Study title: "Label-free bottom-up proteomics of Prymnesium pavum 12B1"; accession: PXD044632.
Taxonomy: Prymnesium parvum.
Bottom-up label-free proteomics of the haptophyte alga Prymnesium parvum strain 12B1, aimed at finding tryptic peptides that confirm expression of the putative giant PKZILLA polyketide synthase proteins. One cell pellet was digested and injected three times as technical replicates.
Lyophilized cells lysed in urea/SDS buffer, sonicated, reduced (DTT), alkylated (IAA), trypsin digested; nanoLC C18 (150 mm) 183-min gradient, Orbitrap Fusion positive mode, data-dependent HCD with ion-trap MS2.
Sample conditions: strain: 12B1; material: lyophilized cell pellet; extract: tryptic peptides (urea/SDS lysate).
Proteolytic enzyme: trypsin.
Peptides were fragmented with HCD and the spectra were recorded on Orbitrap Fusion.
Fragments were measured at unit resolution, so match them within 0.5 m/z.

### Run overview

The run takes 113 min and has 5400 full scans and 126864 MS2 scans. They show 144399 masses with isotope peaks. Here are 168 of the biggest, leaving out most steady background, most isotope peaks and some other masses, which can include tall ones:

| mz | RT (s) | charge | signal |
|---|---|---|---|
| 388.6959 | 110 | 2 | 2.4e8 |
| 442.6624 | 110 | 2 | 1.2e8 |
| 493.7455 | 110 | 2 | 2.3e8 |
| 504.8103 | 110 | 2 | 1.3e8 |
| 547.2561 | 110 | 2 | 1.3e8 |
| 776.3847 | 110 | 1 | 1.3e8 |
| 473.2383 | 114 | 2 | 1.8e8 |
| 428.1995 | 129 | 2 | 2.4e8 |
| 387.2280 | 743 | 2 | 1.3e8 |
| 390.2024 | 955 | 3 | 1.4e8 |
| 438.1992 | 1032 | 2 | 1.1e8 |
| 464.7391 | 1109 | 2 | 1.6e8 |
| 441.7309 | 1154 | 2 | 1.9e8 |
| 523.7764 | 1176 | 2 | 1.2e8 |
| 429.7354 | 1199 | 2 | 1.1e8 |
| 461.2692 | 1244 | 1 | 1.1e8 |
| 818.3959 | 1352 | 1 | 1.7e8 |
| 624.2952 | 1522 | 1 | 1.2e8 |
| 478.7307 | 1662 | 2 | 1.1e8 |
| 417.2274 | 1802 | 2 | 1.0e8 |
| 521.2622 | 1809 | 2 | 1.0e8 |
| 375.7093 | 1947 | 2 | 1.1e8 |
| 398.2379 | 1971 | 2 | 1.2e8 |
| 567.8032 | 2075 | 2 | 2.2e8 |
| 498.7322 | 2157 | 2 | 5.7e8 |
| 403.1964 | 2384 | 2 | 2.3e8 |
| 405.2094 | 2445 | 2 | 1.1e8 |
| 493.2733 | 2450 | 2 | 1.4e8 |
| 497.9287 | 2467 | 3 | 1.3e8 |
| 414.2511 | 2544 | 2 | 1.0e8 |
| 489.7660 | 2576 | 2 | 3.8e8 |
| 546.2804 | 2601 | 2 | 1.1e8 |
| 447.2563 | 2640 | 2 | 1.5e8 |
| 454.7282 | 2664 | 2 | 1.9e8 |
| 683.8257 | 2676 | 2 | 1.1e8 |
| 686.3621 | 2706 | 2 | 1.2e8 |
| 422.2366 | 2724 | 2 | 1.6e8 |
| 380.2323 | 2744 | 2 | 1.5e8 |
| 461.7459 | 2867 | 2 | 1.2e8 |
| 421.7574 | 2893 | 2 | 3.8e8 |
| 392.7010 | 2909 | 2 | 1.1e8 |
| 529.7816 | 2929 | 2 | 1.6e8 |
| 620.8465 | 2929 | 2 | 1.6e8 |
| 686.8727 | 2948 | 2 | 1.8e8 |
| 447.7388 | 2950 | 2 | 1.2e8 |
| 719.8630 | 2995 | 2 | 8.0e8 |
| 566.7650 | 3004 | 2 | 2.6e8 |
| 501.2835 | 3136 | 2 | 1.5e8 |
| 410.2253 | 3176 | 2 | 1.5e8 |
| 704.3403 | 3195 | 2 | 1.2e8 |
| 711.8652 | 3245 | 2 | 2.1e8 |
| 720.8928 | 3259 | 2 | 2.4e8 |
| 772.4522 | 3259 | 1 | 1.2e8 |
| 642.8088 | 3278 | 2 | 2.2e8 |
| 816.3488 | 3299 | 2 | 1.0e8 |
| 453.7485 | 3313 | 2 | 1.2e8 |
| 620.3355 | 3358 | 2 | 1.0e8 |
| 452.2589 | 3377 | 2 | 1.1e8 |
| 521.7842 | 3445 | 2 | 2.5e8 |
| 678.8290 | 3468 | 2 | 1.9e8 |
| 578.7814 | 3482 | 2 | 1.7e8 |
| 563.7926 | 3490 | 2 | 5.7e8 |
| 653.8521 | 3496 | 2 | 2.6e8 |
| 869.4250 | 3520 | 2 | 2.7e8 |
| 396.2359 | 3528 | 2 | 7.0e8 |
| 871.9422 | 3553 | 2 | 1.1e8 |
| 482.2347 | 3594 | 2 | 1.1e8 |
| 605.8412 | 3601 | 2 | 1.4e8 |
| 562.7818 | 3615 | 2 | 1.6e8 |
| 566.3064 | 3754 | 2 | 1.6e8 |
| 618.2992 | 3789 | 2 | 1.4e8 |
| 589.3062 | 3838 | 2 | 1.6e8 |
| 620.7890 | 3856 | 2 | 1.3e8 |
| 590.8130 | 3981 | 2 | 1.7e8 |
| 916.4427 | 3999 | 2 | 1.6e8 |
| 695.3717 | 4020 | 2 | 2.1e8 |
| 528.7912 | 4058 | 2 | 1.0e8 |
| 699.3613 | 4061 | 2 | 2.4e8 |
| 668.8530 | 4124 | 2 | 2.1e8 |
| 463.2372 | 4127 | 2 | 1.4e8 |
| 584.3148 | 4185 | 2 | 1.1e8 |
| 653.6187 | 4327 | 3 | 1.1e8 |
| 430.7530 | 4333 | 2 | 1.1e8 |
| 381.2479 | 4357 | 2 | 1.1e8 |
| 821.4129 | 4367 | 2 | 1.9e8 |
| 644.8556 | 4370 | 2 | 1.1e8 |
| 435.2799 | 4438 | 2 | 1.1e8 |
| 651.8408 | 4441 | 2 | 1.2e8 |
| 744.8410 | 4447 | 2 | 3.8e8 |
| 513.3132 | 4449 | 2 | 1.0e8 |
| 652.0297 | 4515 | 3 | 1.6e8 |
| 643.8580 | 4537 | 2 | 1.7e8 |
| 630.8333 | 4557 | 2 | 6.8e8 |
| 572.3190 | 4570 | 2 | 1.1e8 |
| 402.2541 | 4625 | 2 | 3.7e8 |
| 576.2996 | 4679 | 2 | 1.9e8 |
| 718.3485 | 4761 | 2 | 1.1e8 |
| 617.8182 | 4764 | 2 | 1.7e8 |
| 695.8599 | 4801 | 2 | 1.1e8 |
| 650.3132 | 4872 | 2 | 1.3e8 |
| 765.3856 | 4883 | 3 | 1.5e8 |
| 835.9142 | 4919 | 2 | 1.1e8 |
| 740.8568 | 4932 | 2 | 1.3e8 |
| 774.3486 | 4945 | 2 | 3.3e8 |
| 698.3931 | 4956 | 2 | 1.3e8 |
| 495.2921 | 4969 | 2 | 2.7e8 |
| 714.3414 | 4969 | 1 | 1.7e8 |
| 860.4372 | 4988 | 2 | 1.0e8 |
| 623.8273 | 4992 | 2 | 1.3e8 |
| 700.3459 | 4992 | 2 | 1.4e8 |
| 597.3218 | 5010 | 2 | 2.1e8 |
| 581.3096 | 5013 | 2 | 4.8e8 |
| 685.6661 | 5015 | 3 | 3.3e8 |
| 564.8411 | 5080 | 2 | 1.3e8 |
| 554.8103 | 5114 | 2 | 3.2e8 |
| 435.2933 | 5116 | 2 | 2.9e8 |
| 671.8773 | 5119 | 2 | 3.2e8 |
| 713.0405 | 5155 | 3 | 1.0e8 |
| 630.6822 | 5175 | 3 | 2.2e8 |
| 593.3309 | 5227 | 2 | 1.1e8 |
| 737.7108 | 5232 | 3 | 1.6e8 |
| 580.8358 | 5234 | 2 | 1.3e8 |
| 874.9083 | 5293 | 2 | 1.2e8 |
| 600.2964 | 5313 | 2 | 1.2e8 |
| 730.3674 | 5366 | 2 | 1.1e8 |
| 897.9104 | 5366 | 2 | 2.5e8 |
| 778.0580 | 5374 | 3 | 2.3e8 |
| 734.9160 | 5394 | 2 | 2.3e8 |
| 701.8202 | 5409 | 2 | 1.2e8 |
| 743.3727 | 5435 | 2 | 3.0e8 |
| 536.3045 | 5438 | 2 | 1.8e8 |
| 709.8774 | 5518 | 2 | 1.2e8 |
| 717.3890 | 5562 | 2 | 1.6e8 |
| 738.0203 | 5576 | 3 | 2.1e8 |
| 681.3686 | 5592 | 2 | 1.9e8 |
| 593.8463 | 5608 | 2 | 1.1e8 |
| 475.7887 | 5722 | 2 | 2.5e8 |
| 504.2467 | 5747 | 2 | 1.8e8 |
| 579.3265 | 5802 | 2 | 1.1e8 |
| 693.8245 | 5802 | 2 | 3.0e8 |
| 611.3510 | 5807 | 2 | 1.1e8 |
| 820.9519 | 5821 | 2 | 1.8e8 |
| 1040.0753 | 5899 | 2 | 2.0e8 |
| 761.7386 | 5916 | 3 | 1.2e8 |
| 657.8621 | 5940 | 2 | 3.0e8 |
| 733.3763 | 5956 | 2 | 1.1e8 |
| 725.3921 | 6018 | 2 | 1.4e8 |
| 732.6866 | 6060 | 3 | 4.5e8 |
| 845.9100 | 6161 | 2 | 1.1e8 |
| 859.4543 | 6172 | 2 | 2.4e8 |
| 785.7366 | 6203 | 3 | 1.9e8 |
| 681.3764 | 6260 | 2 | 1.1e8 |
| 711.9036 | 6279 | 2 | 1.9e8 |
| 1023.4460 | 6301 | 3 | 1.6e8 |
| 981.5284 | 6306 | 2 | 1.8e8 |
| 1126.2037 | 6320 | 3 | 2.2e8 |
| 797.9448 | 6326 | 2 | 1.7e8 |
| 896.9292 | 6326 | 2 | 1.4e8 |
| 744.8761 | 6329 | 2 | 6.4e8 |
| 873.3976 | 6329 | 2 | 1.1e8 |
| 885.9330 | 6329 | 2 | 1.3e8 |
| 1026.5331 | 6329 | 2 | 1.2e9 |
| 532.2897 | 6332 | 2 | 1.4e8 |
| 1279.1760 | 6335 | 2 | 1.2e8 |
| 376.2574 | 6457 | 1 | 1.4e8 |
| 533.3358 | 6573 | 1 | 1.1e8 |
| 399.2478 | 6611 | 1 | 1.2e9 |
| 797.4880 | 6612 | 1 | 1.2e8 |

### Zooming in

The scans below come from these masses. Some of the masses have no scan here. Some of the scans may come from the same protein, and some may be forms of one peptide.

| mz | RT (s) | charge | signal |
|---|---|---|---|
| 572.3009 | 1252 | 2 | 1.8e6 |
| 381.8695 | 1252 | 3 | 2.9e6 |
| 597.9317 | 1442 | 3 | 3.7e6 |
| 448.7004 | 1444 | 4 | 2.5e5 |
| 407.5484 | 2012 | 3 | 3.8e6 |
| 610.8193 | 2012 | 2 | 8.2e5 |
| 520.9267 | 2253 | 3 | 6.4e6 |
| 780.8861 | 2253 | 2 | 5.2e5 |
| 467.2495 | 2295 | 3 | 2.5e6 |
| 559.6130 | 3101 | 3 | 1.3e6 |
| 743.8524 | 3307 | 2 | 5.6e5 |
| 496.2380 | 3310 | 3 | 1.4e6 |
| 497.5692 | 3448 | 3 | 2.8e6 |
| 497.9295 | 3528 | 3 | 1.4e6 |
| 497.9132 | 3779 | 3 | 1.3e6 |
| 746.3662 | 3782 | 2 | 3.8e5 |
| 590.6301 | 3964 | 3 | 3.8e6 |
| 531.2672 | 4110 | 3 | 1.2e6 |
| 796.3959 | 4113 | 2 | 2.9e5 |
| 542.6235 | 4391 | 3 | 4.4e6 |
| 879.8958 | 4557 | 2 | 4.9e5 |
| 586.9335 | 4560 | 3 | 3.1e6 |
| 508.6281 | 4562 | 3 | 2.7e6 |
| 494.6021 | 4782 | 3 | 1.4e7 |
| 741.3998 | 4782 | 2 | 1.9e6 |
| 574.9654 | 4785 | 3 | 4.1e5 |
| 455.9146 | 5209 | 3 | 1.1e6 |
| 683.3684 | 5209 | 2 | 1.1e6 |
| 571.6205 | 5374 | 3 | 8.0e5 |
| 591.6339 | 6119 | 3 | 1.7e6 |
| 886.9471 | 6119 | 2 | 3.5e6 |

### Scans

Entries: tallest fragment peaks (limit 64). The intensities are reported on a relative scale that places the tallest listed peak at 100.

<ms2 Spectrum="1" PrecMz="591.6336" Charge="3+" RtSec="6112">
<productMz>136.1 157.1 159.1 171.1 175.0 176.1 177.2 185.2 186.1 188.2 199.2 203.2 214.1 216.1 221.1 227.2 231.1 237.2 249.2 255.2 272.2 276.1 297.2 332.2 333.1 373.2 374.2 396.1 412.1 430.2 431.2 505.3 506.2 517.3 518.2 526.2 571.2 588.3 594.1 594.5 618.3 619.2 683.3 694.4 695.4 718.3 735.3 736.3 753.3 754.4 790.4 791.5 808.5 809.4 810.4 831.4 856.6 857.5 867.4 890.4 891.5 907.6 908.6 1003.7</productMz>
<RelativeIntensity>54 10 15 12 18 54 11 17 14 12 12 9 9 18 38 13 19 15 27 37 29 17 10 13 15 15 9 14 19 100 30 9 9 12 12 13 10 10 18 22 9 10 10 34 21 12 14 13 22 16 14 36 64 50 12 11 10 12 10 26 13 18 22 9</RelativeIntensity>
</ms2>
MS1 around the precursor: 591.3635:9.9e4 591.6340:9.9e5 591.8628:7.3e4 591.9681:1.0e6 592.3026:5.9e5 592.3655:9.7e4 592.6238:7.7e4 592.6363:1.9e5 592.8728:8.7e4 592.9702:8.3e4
Best match: FTTGFQALVNTYGTPR [near certain]
From: V-type proton ATPase subunit a (AB1Y20_021583, A0AB34JLY0)
Explained peaks:
m/z 136.1: imm Y
m/z 157.1: y1-H2O
m/z 175.0: y1
m/z 221.1: a2
m/z 231.1: b2-H2O
m/z 249.2: b2
m/z 255.2: y2-NH3
m/z 272.2: y2
m/z 297.2: y5++
m/z 332.2: b3-H2O
m/z 373.2: y3
m/z 430.2: y4
m/z 431.2: y4 13C
m/z 526.2: a5
m/z 694.4: y6
m/z 735.3: b7-H2O
m/z 753.3: b7
m/z 790.4: y7-H2O
m/z 808.5: y7
m/z 890.4: y8-NH3
m/z 891.5: y8-NH3 13C

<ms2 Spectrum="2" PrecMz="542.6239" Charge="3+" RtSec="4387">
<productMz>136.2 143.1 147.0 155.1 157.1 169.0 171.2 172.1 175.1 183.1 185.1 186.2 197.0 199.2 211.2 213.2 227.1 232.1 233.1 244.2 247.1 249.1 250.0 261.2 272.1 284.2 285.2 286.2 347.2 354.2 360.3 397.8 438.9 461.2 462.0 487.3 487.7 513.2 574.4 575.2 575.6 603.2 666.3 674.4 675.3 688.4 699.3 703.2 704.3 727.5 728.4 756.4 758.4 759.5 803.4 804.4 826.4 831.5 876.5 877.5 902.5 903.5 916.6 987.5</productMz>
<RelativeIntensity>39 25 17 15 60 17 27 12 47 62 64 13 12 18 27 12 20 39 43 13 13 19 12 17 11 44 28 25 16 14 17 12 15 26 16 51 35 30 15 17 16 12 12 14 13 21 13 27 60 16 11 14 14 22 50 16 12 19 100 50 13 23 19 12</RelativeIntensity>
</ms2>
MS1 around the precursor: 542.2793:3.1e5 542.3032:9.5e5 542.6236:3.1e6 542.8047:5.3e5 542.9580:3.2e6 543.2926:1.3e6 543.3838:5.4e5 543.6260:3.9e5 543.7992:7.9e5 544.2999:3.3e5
Best match: unknown

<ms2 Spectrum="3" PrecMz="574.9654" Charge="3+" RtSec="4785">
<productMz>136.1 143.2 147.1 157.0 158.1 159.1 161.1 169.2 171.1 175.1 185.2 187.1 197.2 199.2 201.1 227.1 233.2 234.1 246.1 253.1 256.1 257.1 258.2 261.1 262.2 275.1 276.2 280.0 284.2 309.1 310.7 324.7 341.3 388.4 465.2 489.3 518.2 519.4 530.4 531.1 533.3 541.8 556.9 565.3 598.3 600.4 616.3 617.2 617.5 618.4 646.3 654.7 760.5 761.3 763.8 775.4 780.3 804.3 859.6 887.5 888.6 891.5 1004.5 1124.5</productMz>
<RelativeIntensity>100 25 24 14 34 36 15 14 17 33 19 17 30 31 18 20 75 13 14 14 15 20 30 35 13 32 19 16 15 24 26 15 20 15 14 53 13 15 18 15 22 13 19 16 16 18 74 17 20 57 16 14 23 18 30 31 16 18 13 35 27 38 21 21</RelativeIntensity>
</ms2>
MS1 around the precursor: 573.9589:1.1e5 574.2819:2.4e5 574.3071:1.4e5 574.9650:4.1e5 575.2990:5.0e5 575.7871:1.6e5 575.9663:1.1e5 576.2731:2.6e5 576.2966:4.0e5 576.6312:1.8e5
Best match: VPGSGIHALSWEGGSLR [near certain]
From: Anaphase-promoting complex subunit 4 WD40 domain-containing protein (AB1Y20_016554, A0AB34IA41)
Explained peaks:
m/z 159.1: imm W
m/z 169.2: a2
m/z 175.1: y1
m/z 197.2: b2
m/z 324.7: b7++
m/z 341.3: b4
m/z 489.3: y5
m/z 618.4: y6
m/z 646.3: b13++
m/z 763.8: y15++
m/z 804.3: y7
m/z 891.5: y8
m/z 1004.5: y9

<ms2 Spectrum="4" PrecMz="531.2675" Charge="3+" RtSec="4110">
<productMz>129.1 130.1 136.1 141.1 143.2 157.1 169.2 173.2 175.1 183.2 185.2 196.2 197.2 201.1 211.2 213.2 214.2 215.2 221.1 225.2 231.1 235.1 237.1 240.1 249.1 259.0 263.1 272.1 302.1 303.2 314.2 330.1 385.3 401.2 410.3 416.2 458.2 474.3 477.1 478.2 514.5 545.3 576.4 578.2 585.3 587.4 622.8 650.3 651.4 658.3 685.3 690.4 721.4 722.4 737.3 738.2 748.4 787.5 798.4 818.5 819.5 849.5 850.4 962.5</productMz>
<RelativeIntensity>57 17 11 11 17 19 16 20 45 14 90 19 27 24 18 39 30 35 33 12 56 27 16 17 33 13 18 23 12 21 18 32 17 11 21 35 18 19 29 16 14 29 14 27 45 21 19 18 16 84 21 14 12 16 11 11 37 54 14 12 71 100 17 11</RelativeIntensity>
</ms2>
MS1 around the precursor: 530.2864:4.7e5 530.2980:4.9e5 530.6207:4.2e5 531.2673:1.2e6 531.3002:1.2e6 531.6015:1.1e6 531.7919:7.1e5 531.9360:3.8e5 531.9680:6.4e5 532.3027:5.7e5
Best match: EFAAEEKELELQR [near certain]
From: Thioredoxin domain-containing protein (AB1Y20_015112, A0AB34JXH3)
Explained peaks:
m/z 157.1: y1-H2O
m/z 175.1: y1
m/z 249.1: a2
m/z 303.2: y2
m/z 330.1: b3-H2O or b6-H2O++
m/z 401.2: b4-H2O
m/z 416.2: y3
m/z 458.2: y7++
m/z 545.3: y4
m/z 587.4: y9++
m/z 622.8: y10++
m/z 658.3: y5 or y11++
m/z 787.5: y6

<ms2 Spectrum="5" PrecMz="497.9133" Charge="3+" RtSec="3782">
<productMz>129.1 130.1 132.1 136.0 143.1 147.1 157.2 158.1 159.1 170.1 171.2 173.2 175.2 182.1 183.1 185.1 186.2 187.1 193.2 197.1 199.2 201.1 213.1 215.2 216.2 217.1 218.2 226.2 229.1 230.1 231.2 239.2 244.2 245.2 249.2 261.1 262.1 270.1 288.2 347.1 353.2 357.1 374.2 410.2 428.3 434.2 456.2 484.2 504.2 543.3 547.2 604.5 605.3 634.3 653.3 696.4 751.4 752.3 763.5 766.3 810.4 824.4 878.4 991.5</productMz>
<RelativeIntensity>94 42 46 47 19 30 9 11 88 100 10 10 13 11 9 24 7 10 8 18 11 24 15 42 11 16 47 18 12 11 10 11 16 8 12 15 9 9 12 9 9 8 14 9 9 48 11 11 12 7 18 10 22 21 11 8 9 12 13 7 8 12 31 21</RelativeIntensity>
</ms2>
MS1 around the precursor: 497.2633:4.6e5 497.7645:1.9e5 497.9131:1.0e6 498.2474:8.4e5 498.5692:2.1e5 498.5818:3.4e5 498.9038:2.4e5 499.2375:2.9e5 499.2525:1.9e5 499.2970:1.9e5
Best match: WADKLDESISEAK [near certain]
From: Uncharacterized protein (AB1Y20_016686, A0AB34IAK7)
Explained peaks:
m/z 129.1: y1-H2O
m/z 147.1: y1
m/z 159.1: imm W
m/z 201.1: y2-NH3
m/z 218.2: y2
m/z 347.1: y3
m/z 434.2: y4
m/z 484.2: b4-NH3
m/z 547.2: y5
m/z 634.3: y6
m/z 653.3: y12++
m/z 763.5: y7
m/z 878.4: y8
m/z 991.5: y9

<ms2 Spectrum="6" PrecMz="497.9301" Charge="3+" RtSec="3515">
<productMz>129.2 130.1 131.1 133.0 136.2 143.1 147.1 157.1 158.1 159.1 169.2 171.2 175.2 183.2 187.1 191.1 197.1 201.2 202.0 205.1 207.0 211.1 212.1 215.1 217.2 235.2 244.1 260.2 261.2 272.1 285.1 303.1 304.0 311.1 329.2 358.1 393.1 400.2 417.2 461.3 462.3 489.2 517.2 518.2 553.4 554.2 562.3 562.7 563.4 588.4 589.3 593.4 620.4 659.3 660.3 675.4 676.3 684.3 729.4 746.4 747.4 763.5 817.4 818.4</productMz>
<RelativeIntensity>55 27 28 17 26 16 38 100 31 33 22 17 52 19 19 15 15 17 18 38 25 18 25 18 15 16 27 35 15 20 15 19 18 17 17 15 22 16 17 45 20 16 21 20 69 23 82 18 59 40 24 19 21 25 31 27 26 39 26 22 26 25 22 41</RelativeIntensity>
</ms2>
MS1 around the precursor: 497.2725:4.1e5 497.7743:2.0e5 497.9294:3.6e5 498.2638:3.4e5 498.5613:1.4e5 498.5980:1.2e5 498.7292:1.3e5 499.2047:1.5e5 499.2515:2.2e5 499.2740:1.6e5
Best match: KMGEAAASAITSNLK [near certain]
From: Heat shock protein 70 (AB1Y20_014530, A0AB34IAS9)
Explained peaks:
m/z 129.2: y1-H2O
m/z 147.1: y1
m/z 159.1: b3++
m/z 260.2: y2
m/z 417.2: y8++
m/z 461.3: y4
m/z 517.2: b5
m/z 562.3: y5
m/z 588.4: b6 or y12++
m/z 659.3: b7
m/z 675.4: y6
m/z 746.4: b8 or y7
m/z 817.4: b9

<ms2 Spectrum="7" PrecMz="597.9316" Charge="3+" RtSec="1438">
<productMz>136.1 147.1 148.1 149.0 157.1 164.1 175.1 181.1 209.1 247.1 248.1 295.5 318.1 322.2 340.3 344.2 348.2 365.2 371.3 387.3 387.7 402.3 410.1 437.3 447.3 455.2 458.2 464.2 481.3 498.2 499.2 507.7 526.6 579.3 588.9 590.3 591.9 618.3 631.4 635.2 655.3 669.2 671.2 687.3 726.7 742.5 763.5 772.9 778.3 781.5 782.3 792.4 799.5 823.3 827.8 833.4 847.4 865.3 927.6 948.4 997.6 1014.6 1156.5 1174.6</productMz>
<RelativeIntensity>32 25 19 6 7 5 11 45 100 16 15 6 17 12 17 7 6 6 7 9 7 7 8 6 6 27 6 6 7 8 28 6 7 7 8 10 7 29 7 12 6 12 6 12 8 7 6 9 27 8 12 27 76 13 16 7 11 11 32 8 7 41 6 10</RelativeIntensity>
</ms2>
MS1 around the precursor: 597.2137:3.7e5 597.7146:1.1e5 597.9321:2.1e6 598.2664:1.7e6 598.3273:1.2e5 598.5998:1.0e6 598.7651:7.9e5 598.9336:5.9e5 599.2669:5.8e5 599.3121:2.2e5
Best match: HAMDYC(cam)SQGSRPPGTK [near certain]
From: HP domain-containing protein (AB1Y20_017897, A0AB34JQ23)
Explained peaks:
m/z 136.1: imm Y
m/z 147.1: y1
m/z 181.1: a2
m/z 209.1: b2
m/z 322.2: b3-H2O
m/z 340.3: b3
m/z 402.3: y4
m/z 437.3: b4-H2O
m/z 455.2: b4
m/z 481.3: y5-H2O
m/z 590.3: a5
m/z 618.3: b5
m/z 669.2: y12++
m/z 726.7: y13++
m/z 742.5: y7
m/z 772.9: b14++
m/z 778.3: b6
m/z 781.5: y8-H2O
m/z 792.4: y14++
m/z 799.5: y8
m/z 823.3: b15++
m/z 827.8: y15++
m/z 847.4: b7-H2O
m/z 865.3: b7
m/z 927.6: y9
m/z 997.6: y10-NH3
m/z 1014.6: y10
m/z 1174.6: y11

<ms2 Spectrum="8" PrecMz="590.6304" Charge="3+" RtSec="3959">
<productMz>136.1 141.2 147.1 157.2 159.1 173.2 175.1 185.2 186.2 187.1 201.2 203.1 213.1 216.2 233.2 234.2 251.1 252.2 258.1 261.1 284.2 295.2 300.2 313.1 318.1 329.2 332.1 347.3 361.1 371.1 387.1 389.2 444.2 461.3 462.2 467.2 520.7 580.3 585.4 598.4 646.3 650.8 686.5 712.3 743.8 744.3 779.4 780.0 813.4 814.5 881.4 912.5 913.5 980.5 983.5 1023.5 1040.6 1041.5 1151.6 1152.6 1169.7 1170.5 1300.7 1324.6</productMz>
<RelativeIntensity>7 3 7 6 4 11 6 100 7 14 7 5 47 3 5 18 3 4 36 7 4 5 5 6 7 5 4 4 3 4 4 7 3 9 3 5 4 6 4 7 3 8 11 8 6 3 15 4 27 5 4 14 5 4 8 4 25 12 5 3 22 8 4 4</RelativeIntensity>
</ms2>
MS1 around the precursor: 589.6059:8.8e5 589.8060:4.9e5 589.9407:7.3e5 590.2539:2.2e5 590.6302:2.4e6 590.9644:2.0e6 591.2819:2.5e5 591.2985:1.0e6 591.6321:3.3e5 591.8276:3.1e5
Best match: VLADAMEGAVTNHNISK [near certain]
From: Heat shock protein 70 (AB1Y20_014530, A0AB34IAS9)
Explained peaks:
m/z 147.1: y1
m/z 185.2: a2
m/z 213.1: b2
m/z 216.2: y2-H2O
m/z 234.2: y2
m/z 284.2: b3
m/z 329.2: y3-H2O
m/z 347.3: y3
m/z 461.3: y4
m/z 462.2: y4 13C
m/z 580.3: y5-H2O
m/z 585.4: y11++
m/z 598.4: y5
m/z 650.8: y12++
m/z 686.5: y13++
m/z 743.8: y14++
m/z 779.4: y15++
m/z 813.4: y7
m/z 814.5: y7 13C
m/z 912.5: y8
m/z 913.5: y8 13C
m/z 983.5: y9
m/z 1040.6: y10
m/z 1041.5: y10 13C
m/z 1151.6: y11-H2O
m/z 1169.7: y11
m/z 1170.5: y11 13C
m/z 1300.7: y12

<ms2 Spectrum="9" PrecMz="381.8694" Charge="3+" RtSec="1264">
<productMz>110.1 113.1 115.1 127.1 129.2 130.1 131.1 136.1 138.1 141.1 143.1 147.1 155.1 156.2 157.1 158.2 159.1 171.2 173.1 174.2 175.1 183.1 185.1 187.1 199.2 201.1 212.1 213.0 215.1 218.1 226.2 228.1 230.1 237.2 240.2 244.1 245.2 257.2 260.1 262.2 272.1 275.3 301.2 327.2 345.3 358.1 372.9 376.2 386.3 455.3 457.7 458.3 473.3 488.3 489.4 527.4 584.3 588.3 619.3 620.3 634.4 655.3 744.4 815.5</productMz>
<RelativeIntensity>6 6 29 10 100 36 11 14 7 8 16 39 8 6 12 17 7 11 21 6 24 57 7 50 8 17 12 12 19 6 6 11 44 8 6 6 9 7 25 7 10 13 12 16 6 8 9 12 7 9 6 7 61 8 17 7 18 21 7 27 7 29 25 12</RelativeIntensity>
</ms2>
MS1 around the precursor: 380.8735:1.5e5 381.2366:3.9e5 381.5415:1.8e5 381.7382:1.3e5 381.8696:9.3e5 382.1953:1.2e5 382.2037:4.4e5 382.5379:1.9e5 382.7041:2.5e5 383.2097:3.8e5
Best match: GGDVAGVDPTKK [near certain]
From: HP domain-containing protein (AB1Y20_017897, A0AB34JQ23)
Explained peaks:
m/z 115.1: b2
m/z 129.2: y1-H2O
m/z 138.1: y2++
m/z 147.1: y1
m/z 212.1: b3-H2O
m/z 230.1: b3
m/z 237.2: y4++
m/z 257.2: y2-H2O
m/z 275.3: y2
m/z 301.2: a4
m/z 327.2: b8-H2O++
m/z 372.9: y7++
m/z 376.2: y3
m/z 455.3: y4-H2O
m/z 473.3: y4
m/z 588.3: y5
m/z 744.4: y7
m/z 815.5: y8

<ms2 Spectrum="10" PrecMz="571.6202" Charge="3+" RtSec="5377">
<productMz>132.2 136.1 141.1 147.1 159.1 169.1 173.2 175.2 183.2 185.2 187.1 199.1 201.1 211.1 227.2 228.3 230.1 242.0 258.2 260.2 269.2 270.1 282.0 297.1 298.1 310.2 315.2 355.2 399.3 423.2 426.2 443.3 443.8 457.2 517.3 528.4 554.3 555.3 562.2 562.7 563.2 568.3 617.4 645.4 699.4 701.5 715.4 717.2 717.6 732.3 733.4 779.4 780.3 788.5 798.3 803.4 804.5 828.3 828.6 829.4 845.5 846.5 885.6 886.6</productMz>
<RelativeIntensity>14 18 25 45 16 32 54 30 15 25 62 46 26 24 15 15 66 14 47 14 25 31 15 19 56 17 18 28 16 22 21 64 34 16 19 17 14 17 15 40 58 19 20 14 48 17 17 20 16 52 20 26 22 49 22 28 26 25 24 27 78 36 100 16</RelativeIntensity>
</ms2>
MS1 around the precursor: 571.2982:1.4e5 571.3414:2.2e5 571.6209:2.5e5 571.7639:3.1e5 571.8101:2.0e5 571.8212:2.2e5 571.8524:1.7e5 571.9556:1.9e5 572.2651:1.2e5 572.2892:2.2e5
Best match: HAMLDAASIAGLNC(cam)LR [very likely]
From: Heat shock protein 70 (AB1Y20_014530, A0AB34IAS9)
Explained peaks:
m/z 175.2: y1
m/z 227.2: b4++
m/z 270.1: y2-H2O
m/z 399.3: b8++
m/z 562.2: y4
m/z 568.3: b5
m/z 732.3: y6
m/z 733.4: y6 13C
m/z 779.4: b8-H2O or y15-H2O++
m/z 788.5: y15++
m/z 803.4: y7

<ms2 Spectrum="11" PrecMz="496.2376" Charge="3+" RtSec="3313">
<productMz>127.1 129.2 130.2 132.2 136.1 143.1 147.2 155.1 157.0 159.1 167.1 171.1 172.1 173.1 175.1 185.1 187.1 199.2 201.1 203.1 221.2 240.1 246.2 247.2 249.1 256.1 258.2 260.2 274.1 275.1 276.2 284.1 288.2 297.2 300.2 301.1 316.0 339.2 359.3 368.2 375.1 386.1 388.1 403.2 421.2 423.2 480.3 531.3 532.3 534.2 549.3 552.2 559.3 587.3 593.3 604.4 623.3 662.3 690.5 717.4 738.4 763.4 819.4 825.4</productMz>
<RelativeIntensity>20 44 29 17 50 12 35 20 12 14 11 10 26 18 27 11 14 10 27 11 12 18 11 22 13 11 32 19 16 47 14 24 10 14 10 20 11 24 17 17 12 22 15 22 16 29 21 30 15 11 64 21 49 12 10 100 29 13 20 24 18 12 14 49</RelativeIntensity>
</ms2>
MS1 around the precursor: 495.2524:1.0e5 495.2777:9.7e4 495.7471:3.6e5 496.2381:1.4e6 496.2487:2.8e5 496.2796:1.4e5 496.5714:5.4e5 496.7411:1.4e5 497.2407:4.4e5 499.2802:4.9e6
Best match: KEQYLSDAEFEK [near certain]
From: HP domain-containing protein (AB1Y20_017897, A0AB34JQ23)
Explained peaks:
m/z 129.2: y1-H2O
m/z 136.1: imm Y
m/z 147.2: y1
m/z 240.1: b2-H2O
m/z 258.2: b2
m/z 275.1: b4++
m/z 368.2: b3-H2O
m/z 386.1: b3
m/z 423.2: y3
m/z 534.2: y4-H2O
m/z 549.3: b4
m/z 552.2: y4
m/z 623.3: y5
m/z 662.3: b5
m/z 738.4: y6
m/z 825.4: y7

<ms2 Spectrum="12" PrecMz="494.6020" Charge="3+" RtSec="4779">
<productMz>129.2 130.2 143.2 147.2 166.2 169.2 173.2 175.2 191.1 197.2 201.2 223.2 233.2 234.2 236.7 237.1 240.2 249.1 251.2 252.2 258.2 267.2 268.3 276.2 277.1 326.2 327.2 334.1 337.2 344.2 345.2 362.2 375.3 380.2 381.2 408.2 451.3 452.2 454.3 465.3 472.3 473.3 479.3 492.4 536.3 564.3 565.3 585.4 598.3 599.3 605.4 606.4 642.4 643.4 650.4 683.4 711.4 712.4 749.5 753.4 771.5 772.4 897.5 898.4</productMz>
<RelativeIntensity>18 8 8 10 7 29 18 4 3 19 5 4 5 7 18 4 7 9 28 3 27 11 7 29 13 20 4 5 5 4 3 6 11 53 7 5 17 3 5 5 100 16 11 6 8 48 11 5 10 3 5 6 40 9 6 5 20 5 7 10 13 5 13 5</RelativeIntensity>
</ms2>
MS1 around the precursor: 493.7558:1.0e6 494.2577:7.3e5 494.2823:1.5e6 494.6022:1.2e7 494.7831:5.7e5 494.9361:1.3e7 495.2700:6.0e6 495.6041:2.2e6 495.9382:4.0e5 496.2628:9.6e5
Best match: IHEIAFEGLPVEK [near certain]
From: Glycerol-3-phosphate dehydrogenase [NAD(+)] (AB1Y20_003030, A0AB34J9N5)
Explained peaks:
m/z 129.2: y1-H2O
m/z 147.2: y1
m/z 223.2: a2
m/z 233.2: b2-H2O
m/z 236.7: y4++
m/z 251.2: b2
m/z 258.2: y2-H2O
m/z 276.2: y2
m/z 362.2: b3-H2O
m/z 375.3: y3
m/z 380.2: b3
m/z 381.2: b3 13C
m/z 454.3: y4-H2O
m/z 465.3: a4
m/z 472.3: y4
m/z 473.3: y4 13C
m/z 536.3: a5
m/z 564.3: b5
m/z 565.3: b5 13C
m/z 585.4: y5
m/z 642.4: y6
m/z 643.4: y6 13C
m/z 711.4: b6
m/z 712.4: b6 13C
m/z 753.4: y7-H2O
m/z 771.5: y7
m/z 772.4: y7 13C
m/z 897.5: b8
m/z 898.4: b8 13C

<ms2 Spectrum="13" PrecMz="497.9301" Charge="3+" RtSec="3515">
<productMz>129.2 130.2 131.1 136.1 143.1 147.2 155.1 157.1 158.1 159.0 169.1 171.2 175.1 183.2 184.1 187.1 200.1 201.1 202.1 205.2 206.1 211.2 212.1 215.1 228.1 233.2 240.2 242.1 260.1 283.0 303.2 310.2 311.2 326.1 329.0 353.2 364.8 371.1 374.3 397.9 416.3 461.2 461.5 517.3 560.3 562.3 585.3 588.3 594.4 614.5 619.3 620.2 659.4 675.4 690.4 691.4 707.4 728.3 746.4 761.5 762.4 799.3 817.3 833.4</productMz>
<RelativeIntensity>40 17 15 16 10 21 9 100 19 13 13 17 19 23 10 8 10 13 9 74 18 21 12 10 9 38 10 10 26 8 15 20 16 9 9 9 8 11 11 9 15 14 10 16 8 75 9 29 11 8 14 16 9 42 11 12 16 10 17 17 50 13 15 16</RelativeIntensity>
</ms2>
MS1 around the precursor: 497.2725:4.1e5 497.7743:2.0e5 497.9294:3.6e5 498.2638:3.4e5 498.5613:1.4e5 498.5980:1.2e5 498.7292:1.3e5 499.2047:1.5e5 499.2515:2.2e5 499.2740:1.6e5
The same precursor as scan 6 and at about the same time. Shared peaks include that scan's b5, b7, b9, y1, y4, y5 and y6.
Best match: KMGEAAASAITSNLK [near certain]
From: Heat shock protein 70 (AB1Y20_014530, A0AB34IAS9)
Explained peaks:
m/z 129.2: y1-H2O
m/z 147.2: y1
m/z 242.1: b2-H2O or y2-H2O
m/z 260.1: b2 or y2
m/z 461.2: y4
m/z 517.3: b5
m/z 562.3: y5
m/z 588.3: b6 or y12++
m/z 659.4: b7
m/z 675.4: y6
m/z 746.4: y7 or b8
m/z 817.3: b9
m/z 833.4: y8

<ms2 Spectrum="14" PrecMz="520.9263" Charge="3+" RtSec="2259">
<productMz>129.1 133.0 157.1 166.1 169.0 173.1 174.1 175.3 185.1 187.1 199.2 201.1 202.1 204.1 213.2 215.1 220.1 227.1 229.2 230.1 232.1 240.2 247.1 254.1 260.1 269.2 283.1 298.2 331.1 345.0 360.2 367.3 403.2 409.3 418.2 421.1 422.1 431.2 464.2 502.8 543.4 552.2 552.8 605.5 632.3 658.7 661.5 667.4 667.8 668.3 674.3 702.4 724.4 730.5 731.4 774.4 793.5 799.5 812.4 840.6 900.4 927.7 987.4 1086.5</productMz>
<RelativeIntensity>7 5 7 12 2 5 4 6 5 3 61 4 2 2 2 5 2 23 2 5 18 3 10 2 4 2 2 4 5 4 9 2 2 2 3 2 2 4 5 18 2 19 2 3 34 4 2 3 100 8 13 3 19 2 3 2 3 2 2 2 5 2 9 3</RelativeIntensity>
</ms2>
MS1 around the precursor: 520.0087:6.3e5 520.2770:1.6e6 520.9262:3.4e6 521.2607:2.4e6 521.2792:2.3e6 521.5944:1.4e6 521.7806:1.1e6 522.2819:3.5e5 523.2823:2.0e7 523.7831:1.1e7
Best match: LLAC(cam)VSSRPGQC(cam)GR [near certain]
From: 40S ribosomal protein S8 (AB1Y20_020373, A0AB34JWR5)
Explained peaks:
m/z 157.1: y1-H2O
m/z 175.3: y1
m/z 199.2: a2
m/z 215.1: y2-NH3
m/z 227.1: b2
m/z 232.1: y2
m/z 298.2: b3
m/z 502.8: y9++
m/z 552.2: y10++
m/z 632.3: y11++
m/z 667.8: y12++
m/z 674.3: y6
m/z 724.4: y13++
m/z 731.4: b7
m/z 900.4: y8-NH3
m/z 987.4: y9-NH3
m/z 1086.5: y10-NH3

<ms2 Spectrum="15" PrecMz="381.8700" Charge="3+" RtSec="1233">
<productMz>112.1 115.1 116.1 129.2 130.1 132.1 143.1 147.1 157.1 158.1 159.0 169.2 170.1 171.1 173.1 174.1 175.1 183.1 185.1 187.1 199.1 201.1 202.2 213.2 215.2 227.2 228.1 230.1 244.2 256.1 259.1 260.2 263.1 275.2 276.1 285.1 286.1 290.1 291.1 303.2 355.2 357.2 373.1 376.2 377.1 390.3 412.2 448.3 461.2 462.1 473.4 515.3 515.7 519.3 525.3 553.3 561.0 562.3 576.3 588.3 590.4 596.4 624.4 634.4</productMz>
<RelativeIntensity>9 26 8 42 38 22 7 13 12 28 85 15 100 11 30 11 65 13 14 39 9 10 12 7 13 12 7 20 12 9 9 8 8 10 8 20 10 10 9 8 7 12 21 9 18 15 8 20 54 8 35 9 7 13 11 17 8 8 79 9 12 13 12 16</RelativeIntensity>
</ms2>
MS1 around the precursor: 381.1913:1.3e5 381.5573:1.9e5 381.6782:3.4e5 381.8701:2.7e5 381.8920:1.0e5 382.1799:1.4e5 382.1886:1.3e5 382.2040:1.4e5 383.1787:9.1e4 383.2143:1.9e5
The same precursor as scan 9. Shared peaks include that scan's b2, b3, y1, y2, y4 and y5.
Best match: GGDVAGVDPTKK [near certain]
From: HP domain-containing protein (AB1Y20_017897, A0AB34JQ23)
Explained peaks:
m/z 115.1: b2
m/z 129.2: y1-H2O
m/z 147.1: y1
m/z 202.2: a3
m/z 230.1: b3
m/z 275.2: y2
m/z 473.4: y4
m/z 515.3: y10++
m/z 588.3: y5

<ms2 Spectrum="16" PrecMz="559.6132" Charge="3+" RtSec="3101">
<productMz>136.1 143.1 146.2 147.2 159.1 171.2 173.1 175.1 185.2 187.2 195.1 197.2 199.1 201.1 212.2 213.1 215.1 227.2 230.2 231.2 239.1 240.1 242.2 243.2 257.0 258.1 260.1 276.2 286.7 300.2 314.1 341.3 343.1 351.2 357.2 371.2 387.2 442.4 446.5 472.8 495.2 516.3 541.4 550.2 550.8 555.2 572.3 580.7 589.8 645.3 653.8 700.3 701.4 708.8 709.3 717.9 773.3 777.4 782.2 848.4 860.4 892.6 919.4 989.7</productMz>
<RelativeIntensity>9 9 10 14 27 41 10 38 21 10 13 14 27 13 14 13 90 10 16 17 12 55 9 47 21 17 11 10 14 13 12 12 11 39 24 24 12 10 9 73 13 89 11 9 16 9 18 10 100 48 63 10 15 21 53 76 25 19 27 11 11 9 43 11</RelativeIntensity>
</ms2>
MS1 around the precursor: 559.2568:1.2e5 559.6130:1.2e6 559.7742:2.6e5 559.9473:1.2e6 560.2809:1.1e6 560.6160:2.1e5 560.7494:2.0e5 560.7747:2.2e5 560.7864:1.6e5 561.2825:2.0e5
Best match: LEQQFSGADEAGLRR [near certain]
From: Thioredoxin domain-containing protein (AB1Y20_015112, A0AB34JXH3)
Explained peaks:
m/z 175.1: y1
m/z 215.1: a2
m/z 243.2: b2
m/z 286.7: y5++
m/z 343.1: a3
m/z 351.2: y6++
m/z 371.2: b3
m/z 472.8: y9++
m/z 516.3: y10++
m/z 572.3: y5
m/z 589.8: y11++
m/z 653.8: y12++
m/z 701.4: y6
m/z 717.9: y13++
m/z 782.2: y14++

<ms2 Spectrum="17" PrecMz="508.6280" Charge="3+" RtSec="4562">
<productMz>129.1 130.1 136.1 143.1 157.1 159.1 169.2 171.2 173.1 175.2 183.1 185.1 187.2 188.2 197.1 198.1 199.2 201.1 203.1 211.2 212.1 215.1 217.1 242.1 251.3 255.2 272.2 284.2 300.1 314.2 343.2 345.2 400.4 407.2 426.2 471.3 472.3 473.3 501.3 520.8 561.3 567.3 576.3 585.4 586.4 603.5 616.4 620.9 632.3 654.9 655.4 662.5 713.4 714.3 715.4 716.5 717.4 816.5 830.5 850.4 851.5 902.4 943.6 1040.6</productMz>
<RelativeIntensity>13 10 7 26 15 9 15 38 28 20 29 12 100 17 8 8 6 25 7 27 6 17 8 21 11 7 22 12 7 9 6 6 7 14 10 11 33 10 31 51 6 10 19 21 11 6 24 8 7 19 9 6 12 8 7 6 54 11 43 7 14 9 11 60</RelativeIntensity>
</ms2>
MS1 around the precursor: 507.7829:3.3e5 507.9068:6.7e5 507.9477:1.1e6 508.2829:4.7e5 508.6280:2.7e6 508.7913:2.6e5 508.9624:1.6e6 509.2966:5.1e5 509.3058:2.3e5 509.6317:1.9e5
Best match: LGLAEPLLTDTKPR [near certain]
From: Ras-GAP domain-containing protein (AB1Y20_012070, A0AB34IN32)
Explained peaks:
m/z 143.1: a2
m/z 157.1: y1-H2O
m/z 171.2: b2
m/z 175.2: y1
m/z 251.3: y4++
m/z 255.2: y2-NH3
m/z 272.2: y2
m/z 284.2: b3
m/z 400.4: y3
m/z 471.3: y13+++
m/z 472.3: y8++
m/z 501.3: y4
m/z 520.8: y9++
m/z 576.3: y10-H2O++
m/z 585.4: y10++
m/z 616.4: y5
m/z 620.9: y11++
m/z 717.4: y6
m/z 830.5: y7
m/z 943.6: y8
m/z 1040.6: y9

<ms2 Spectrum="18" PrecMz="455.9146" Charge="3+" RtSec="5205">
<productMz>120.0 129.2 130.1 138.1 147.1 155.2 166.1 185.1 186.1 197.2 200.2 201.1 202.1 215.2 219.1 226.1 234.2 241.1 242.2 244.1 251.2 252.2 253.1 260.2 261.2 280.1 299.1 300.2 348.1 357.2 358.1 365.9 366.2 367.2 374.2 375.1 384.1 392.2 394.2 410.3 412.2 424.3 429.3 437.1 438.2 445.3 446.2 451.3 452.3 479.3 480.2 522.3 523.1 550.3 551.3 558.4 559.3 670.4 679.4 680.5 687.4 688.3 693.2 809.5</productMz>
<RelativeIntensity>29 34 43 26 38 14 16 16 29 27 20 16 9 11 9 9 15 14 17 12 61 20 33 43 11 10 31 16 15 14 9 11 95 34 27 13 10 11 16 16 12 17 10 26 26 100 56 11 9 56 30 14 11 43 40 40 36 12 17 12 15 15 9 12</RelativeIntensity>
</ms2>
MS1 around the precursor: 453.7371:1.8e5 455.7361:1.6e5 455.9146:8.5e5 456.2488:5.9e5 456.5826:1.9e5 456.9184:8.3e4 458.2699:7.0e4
Best match: IHDLAEELANLK [near certain]
From: V-type proton ATPase subunit a (AB1Y20_021583, A0AB34JLY0)
Explained peaks:
m/z 129.2: y1-H2O
m/z 147.1: y1
m/z 242.2: y2-H2O
m/z 251.2: b2
m/z 260.2: y2
m/z 366.2: b3
m/z 367.2: b3 13C
m/z 374.2: y3
m/z 445.3: y4
m/z 451.3: a4
m/z 479.3: b4
m/z 550.3: b5
m/z 558.4: y5
m/z 670.4: y6-NH3
m/z 679.4: b6
m/z 687.4: y6

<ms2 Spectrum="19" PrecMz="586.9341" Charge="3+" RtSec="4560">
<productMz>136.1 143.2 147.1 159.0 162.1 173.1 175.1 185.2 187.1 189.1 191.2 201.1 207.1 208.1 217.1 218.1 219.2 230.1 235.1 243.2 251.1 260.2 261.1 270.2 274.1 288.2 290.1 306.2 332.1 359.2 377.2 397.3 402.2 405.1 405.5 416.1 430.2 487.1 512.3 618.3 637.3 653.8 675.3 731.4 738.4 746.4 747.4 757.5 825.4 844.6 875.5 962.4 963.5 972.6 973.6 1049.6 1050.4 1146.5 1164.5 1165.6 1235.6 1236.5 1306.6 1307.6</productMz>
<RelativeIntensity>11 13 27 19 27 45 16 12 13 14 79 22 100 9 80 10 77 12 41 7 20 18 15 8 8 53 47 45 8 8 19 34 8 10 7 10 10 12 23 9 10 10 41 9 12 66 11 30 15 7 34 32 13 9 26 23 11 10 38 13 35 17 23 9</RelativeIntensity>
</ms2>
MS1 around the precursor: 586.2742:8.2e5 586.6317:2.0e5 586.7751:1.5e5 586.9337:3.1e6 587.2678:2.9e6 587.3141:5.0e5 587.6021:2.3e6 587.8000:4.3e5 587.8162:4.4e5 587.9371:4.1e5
Best match: FSAFAADSSEAYDHIK [near certain]
From: Heat shock protein 70 (AB1Y20_014530, A0AB34IAS9)
Explained peaks:
m/z 136.1: imm Y
m/z 147.1: y1
m/z 207.1: a2
m/z 217.1: b2-H2O
m/z 235.1: b2
m/z 243.2: y2-NH3
m/z 260.2: y2
m/z 288.2: b3-H2O
m/z 306.2: b3
m/z 397.3: y3
m/z 512.3: y4
m/z 618.3: y11++
m/z 653.8: y12++
m/z 675.3: y5
m/z 746.4: y6
m/z 747.4: y6 13C
m/z 875.5: y7
m/z 962.4: y8
m/z 963.5: y8 13C
m/z 1049.6: y9
m/z 1050.4: y9 13C
m/z 1146.5: y10-H2O
m/z 1164.5: y10
m/z 1165.6: y10 13C
m/z 1235.6: y11
m/z 1236.5: y11 13C
m/z 1306.6: y12
m/z 1307.6: y12 13C

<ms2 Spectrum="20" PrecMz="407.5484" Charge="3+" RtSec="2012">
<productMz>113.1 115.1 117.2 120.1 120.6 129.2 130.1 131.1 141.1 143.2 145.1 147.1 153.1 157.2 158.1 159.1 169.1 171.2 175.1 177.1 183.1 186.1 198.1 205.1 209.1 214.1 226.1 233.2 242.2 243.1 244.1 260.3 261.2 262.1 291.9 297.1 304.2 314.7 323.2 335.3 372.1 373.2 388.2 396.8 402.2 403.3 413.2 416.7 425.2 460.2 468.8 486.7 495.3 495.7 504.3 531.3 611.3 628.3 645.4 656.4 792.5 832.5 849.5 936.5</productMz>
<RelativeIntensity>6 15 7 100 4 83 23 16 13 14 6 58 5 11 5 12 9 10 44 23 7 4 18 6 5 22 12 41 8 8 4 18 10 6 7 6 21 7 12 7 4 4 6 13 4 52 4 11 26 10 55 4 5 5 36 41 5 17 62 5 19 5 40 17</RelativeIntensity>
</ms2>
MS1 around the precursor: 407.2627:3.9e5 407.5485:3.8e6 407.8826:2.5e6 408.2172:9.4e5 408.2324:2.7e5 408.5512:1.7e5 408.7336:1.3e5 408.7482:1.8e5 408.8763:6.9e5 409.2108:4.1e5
Best match: GGVASGFNKVER [near certain]
From: HP domain-containing protein (AB1Y20_017897, A0AB34JQ23)
Explained peaks:
m/z 115.1: b2
m/z 120.1: imm F
m/z 143.2: b4++
m/z 157.2: y1-H2O
m/z 175.1: y1
m/z 186.1: a3
m/z 214.1: b3
m/z 304.2: y2
m/z 323.2: y5++
m/z 372.1: b5
m/z 396.8: y6++
m/z 403.3: y3
m/z 425.2: y7++
m/z 468.8: y8++
m/z 495.3: y9-H2O++
m/z 504.3: y9++
m/z 531.3: y4
m/z 628.3: y5-NH3
m/z 645.4: y5
m/z 792.5: y6
m/z 832.5: y7-NH3
m/z 849.5: y7
m/z 936.5: y8

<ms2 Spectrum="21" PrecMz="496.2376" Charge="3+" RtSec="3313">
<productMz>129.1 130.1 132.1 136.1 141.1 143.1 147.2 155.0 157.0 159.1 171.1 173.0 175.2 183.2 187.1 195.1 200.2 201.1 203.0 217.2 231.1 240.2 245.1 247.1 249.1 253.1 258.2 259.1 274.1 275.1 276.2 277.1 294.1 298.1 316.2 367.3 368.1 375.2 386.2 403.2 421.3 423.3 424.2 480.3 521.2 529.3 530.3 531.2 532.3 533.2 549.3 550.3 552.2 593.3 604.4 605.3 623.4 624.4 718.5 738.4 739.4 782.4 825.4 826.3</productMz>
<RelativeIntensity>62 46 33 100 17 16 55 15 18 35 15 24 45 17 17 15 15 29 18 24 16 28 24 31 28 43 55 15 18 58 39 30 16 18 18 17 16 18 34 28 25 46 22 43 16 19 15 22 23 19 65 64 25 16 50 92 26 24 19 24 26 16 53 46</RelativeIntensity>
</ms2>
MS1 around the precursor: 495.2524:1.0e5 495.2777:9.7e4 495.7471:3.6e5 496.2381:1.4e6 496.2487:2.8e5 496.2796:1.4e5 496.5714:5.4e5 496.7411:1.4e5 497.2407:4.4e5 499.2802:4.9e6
Same precursor as scan 11 and at about the same time. Recurring here: that scan's b4, b4++, y1, y3, y4, y5, y6 and y7.
Best match: KEQYLSDAEFEK [near certain]
From: HP domain-containing protein (AB1Y20_017897, A0AB34JQ23)
Explained peaks:
m/z 129.1: y1-H2O
m/z 136.1: imm Y
m/z 147.2: y1
m/z 240.2: b2-H2O
m/z 258.2: b2
m/z 275.1: b4++
m/z 276.2: y2
m/z 375.2: b6++
m/z 386.2: b3
m/z 423.3: y3
m/z 532.3: b4-NH3
m/z 549.3: b4
m/z 552.2: y4
m/z 623.4: y5
m/z 738.4: y6
m/z 825.4: y7

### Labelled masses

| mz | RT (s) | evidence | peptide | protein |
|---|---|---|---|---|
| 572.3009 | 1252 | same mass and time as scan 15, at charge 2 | GGDVAGVDPTKK | HP domain-containing protein (A0AB34JQ23) |
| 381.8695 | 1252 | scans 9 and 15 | GGDVAGVDPTKK | HP domain-containing protein (A0AB34JQ23) |
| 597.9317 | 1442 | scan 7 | HAMDYC(cam)SQGSRPPGTK | HP domain-containing protein (A0AB34JQ23) |
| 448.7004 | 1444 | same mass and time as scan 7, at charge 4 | HAMDYC(cam)SQGSRPPGTK | HP domain-containing protein (A0AB34JQ23) |
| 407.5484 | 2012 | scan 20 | GGVASGFNKVER | HP domain-containing protein (A0AB34JQ23) |
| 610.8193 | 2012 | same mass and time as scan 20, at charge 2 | GGVASGFNKVER | HP domain-containing protein (A0AB34JQ23) |
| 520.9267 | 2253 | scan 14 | LLAC(cam)VSSRPGQC(cam)GR | 40S ribosomal protein S8 (A0AB34JWR5) |
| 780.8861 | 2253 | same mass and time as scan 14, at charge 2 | LLAC(cam)VSSRPGQC(cam)GR | 40S ribosomal protein S8 (A0AB34JWR5) |
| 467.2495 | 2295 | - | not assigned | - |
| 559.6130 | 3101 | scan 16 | LEQQFSGADEAGLRR | Thioredoxin domain-containing protein (A0AB34JXH3) |
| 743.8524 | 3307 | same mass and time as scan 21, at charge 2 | KEQYLSDAEFEK | HP domain-containing protein (A0AB34JQ23) |
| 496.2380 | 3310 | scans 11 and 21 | KEQYLSDAEFEK | HP domain-containing protein (A0AB34JQ23) |
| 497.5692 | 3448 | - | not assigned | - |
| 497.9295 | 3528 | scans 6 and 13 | KMGEAAASAITSNLK | Heat shock protein 70 (A0AB34IAS9) |
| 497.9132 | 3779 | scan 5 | WADKLDESISEAK | Uncharacterized protein (A0AB34IAK7) |
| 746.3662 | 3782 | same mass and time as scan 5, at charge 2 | WADKLDESISEAK | Uncharacterized protein (A0AB34IAK7) |
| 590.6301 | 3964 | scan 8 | VLADAMEGAVTNHNISK | Heat shock protein 70 (A0AB34IAS9) |
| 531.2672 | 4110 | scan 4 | EFAAEEKELELQR | Thioredoxin domain-containing protein (A0AB34JXH3) |
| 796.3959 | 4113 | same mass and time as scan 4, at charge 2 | EFAAEEKELELQR | Thioredoxin domain-containing protein (A0AB34JXH3) |
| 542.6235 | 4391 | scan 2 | not assigned | - |
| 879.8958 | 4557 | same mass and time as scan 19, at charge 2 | FSAFAADSSEAYDHIK | Heat shock protein 70 (A0AB34IAS9) |
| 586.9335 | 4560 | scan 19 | FSAFAADSSEAYDHIK | Heat shock protein 70 (A0AB34IAS9) |
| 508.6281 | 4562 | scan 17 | LGLAEPLLTDTKPR | Ras-GAP domain-containing protein (A0AB34IN32) |
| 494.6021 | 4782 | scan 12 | IHEIAFEGLPVEK | Glycerol-3-phosphate dehydrogenase [NAD(+)] (A0AB34J9N5) |
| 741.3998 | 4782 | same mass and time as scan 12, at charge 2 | IHEIAFEGLPVEK | Glycerol-3-phosphate dehydrogenase [NAD(+)] (A0AB34J9N5) |
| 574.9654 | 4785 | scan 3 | VPGSGIHALSWEGGSLR | Anaphase-promoting complex subunit 4 WD40 domain-containing protein (A0AB34IA41) |
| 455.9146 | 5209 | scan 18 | IHDLAEELANLK | V-type proton ATPase subunit a (A0AB34JLY0) |
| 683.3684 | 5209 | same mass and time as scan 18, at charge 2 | IHDLAEELANLK | V-type proton ATPase subunit a (A0AB34JLY0) |
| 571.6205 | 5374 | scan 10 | HAMLDAASIAGLNC(cam)LR | Heat shock protein 70 (A0AB34IAS9) |
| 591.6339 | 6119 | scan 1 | FTTGFQALVNTYGTPR | V-type proton ATPase subunit a (A0AB34JLY0) |
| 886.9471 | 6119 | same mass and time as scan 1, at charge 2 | FTTGFQALVNTYGTPR | V-type proton ATPase subunit a (A0AB34JLY0) |

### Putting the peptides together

- Scans 1 and 18: 2 peptides of V-type proton ATPase subunit a (AB1Y20_021583, A0AB34JLY0). These scans cover residues 96-107 and 374-389 of its 854 residues.
- Scans 4 and 16: 2 peptides of Thioredoxin domain-containing protein (AB1Y20_015112, A0AB34JXH3). These scans cover residues 123-137 and 238-250 of its 632 residues.
- Scans 6, 8, 10, 13 and 19: 4 peptides of Heat shock protein 70 (AB1Y20_014530, A0AB34IAS9). These scans cover residues 49-63, 155-170, 318-334 and 730-745 of its 851 residues.
- Scans 7, 9, 11, 15, 20 and 21: 4 peptides of HP domain-containing protein (AB1Y20_017897, A0AB34JQ23). These scans cover residues 133-144, 318-333 and 788-810 of its 837 residues.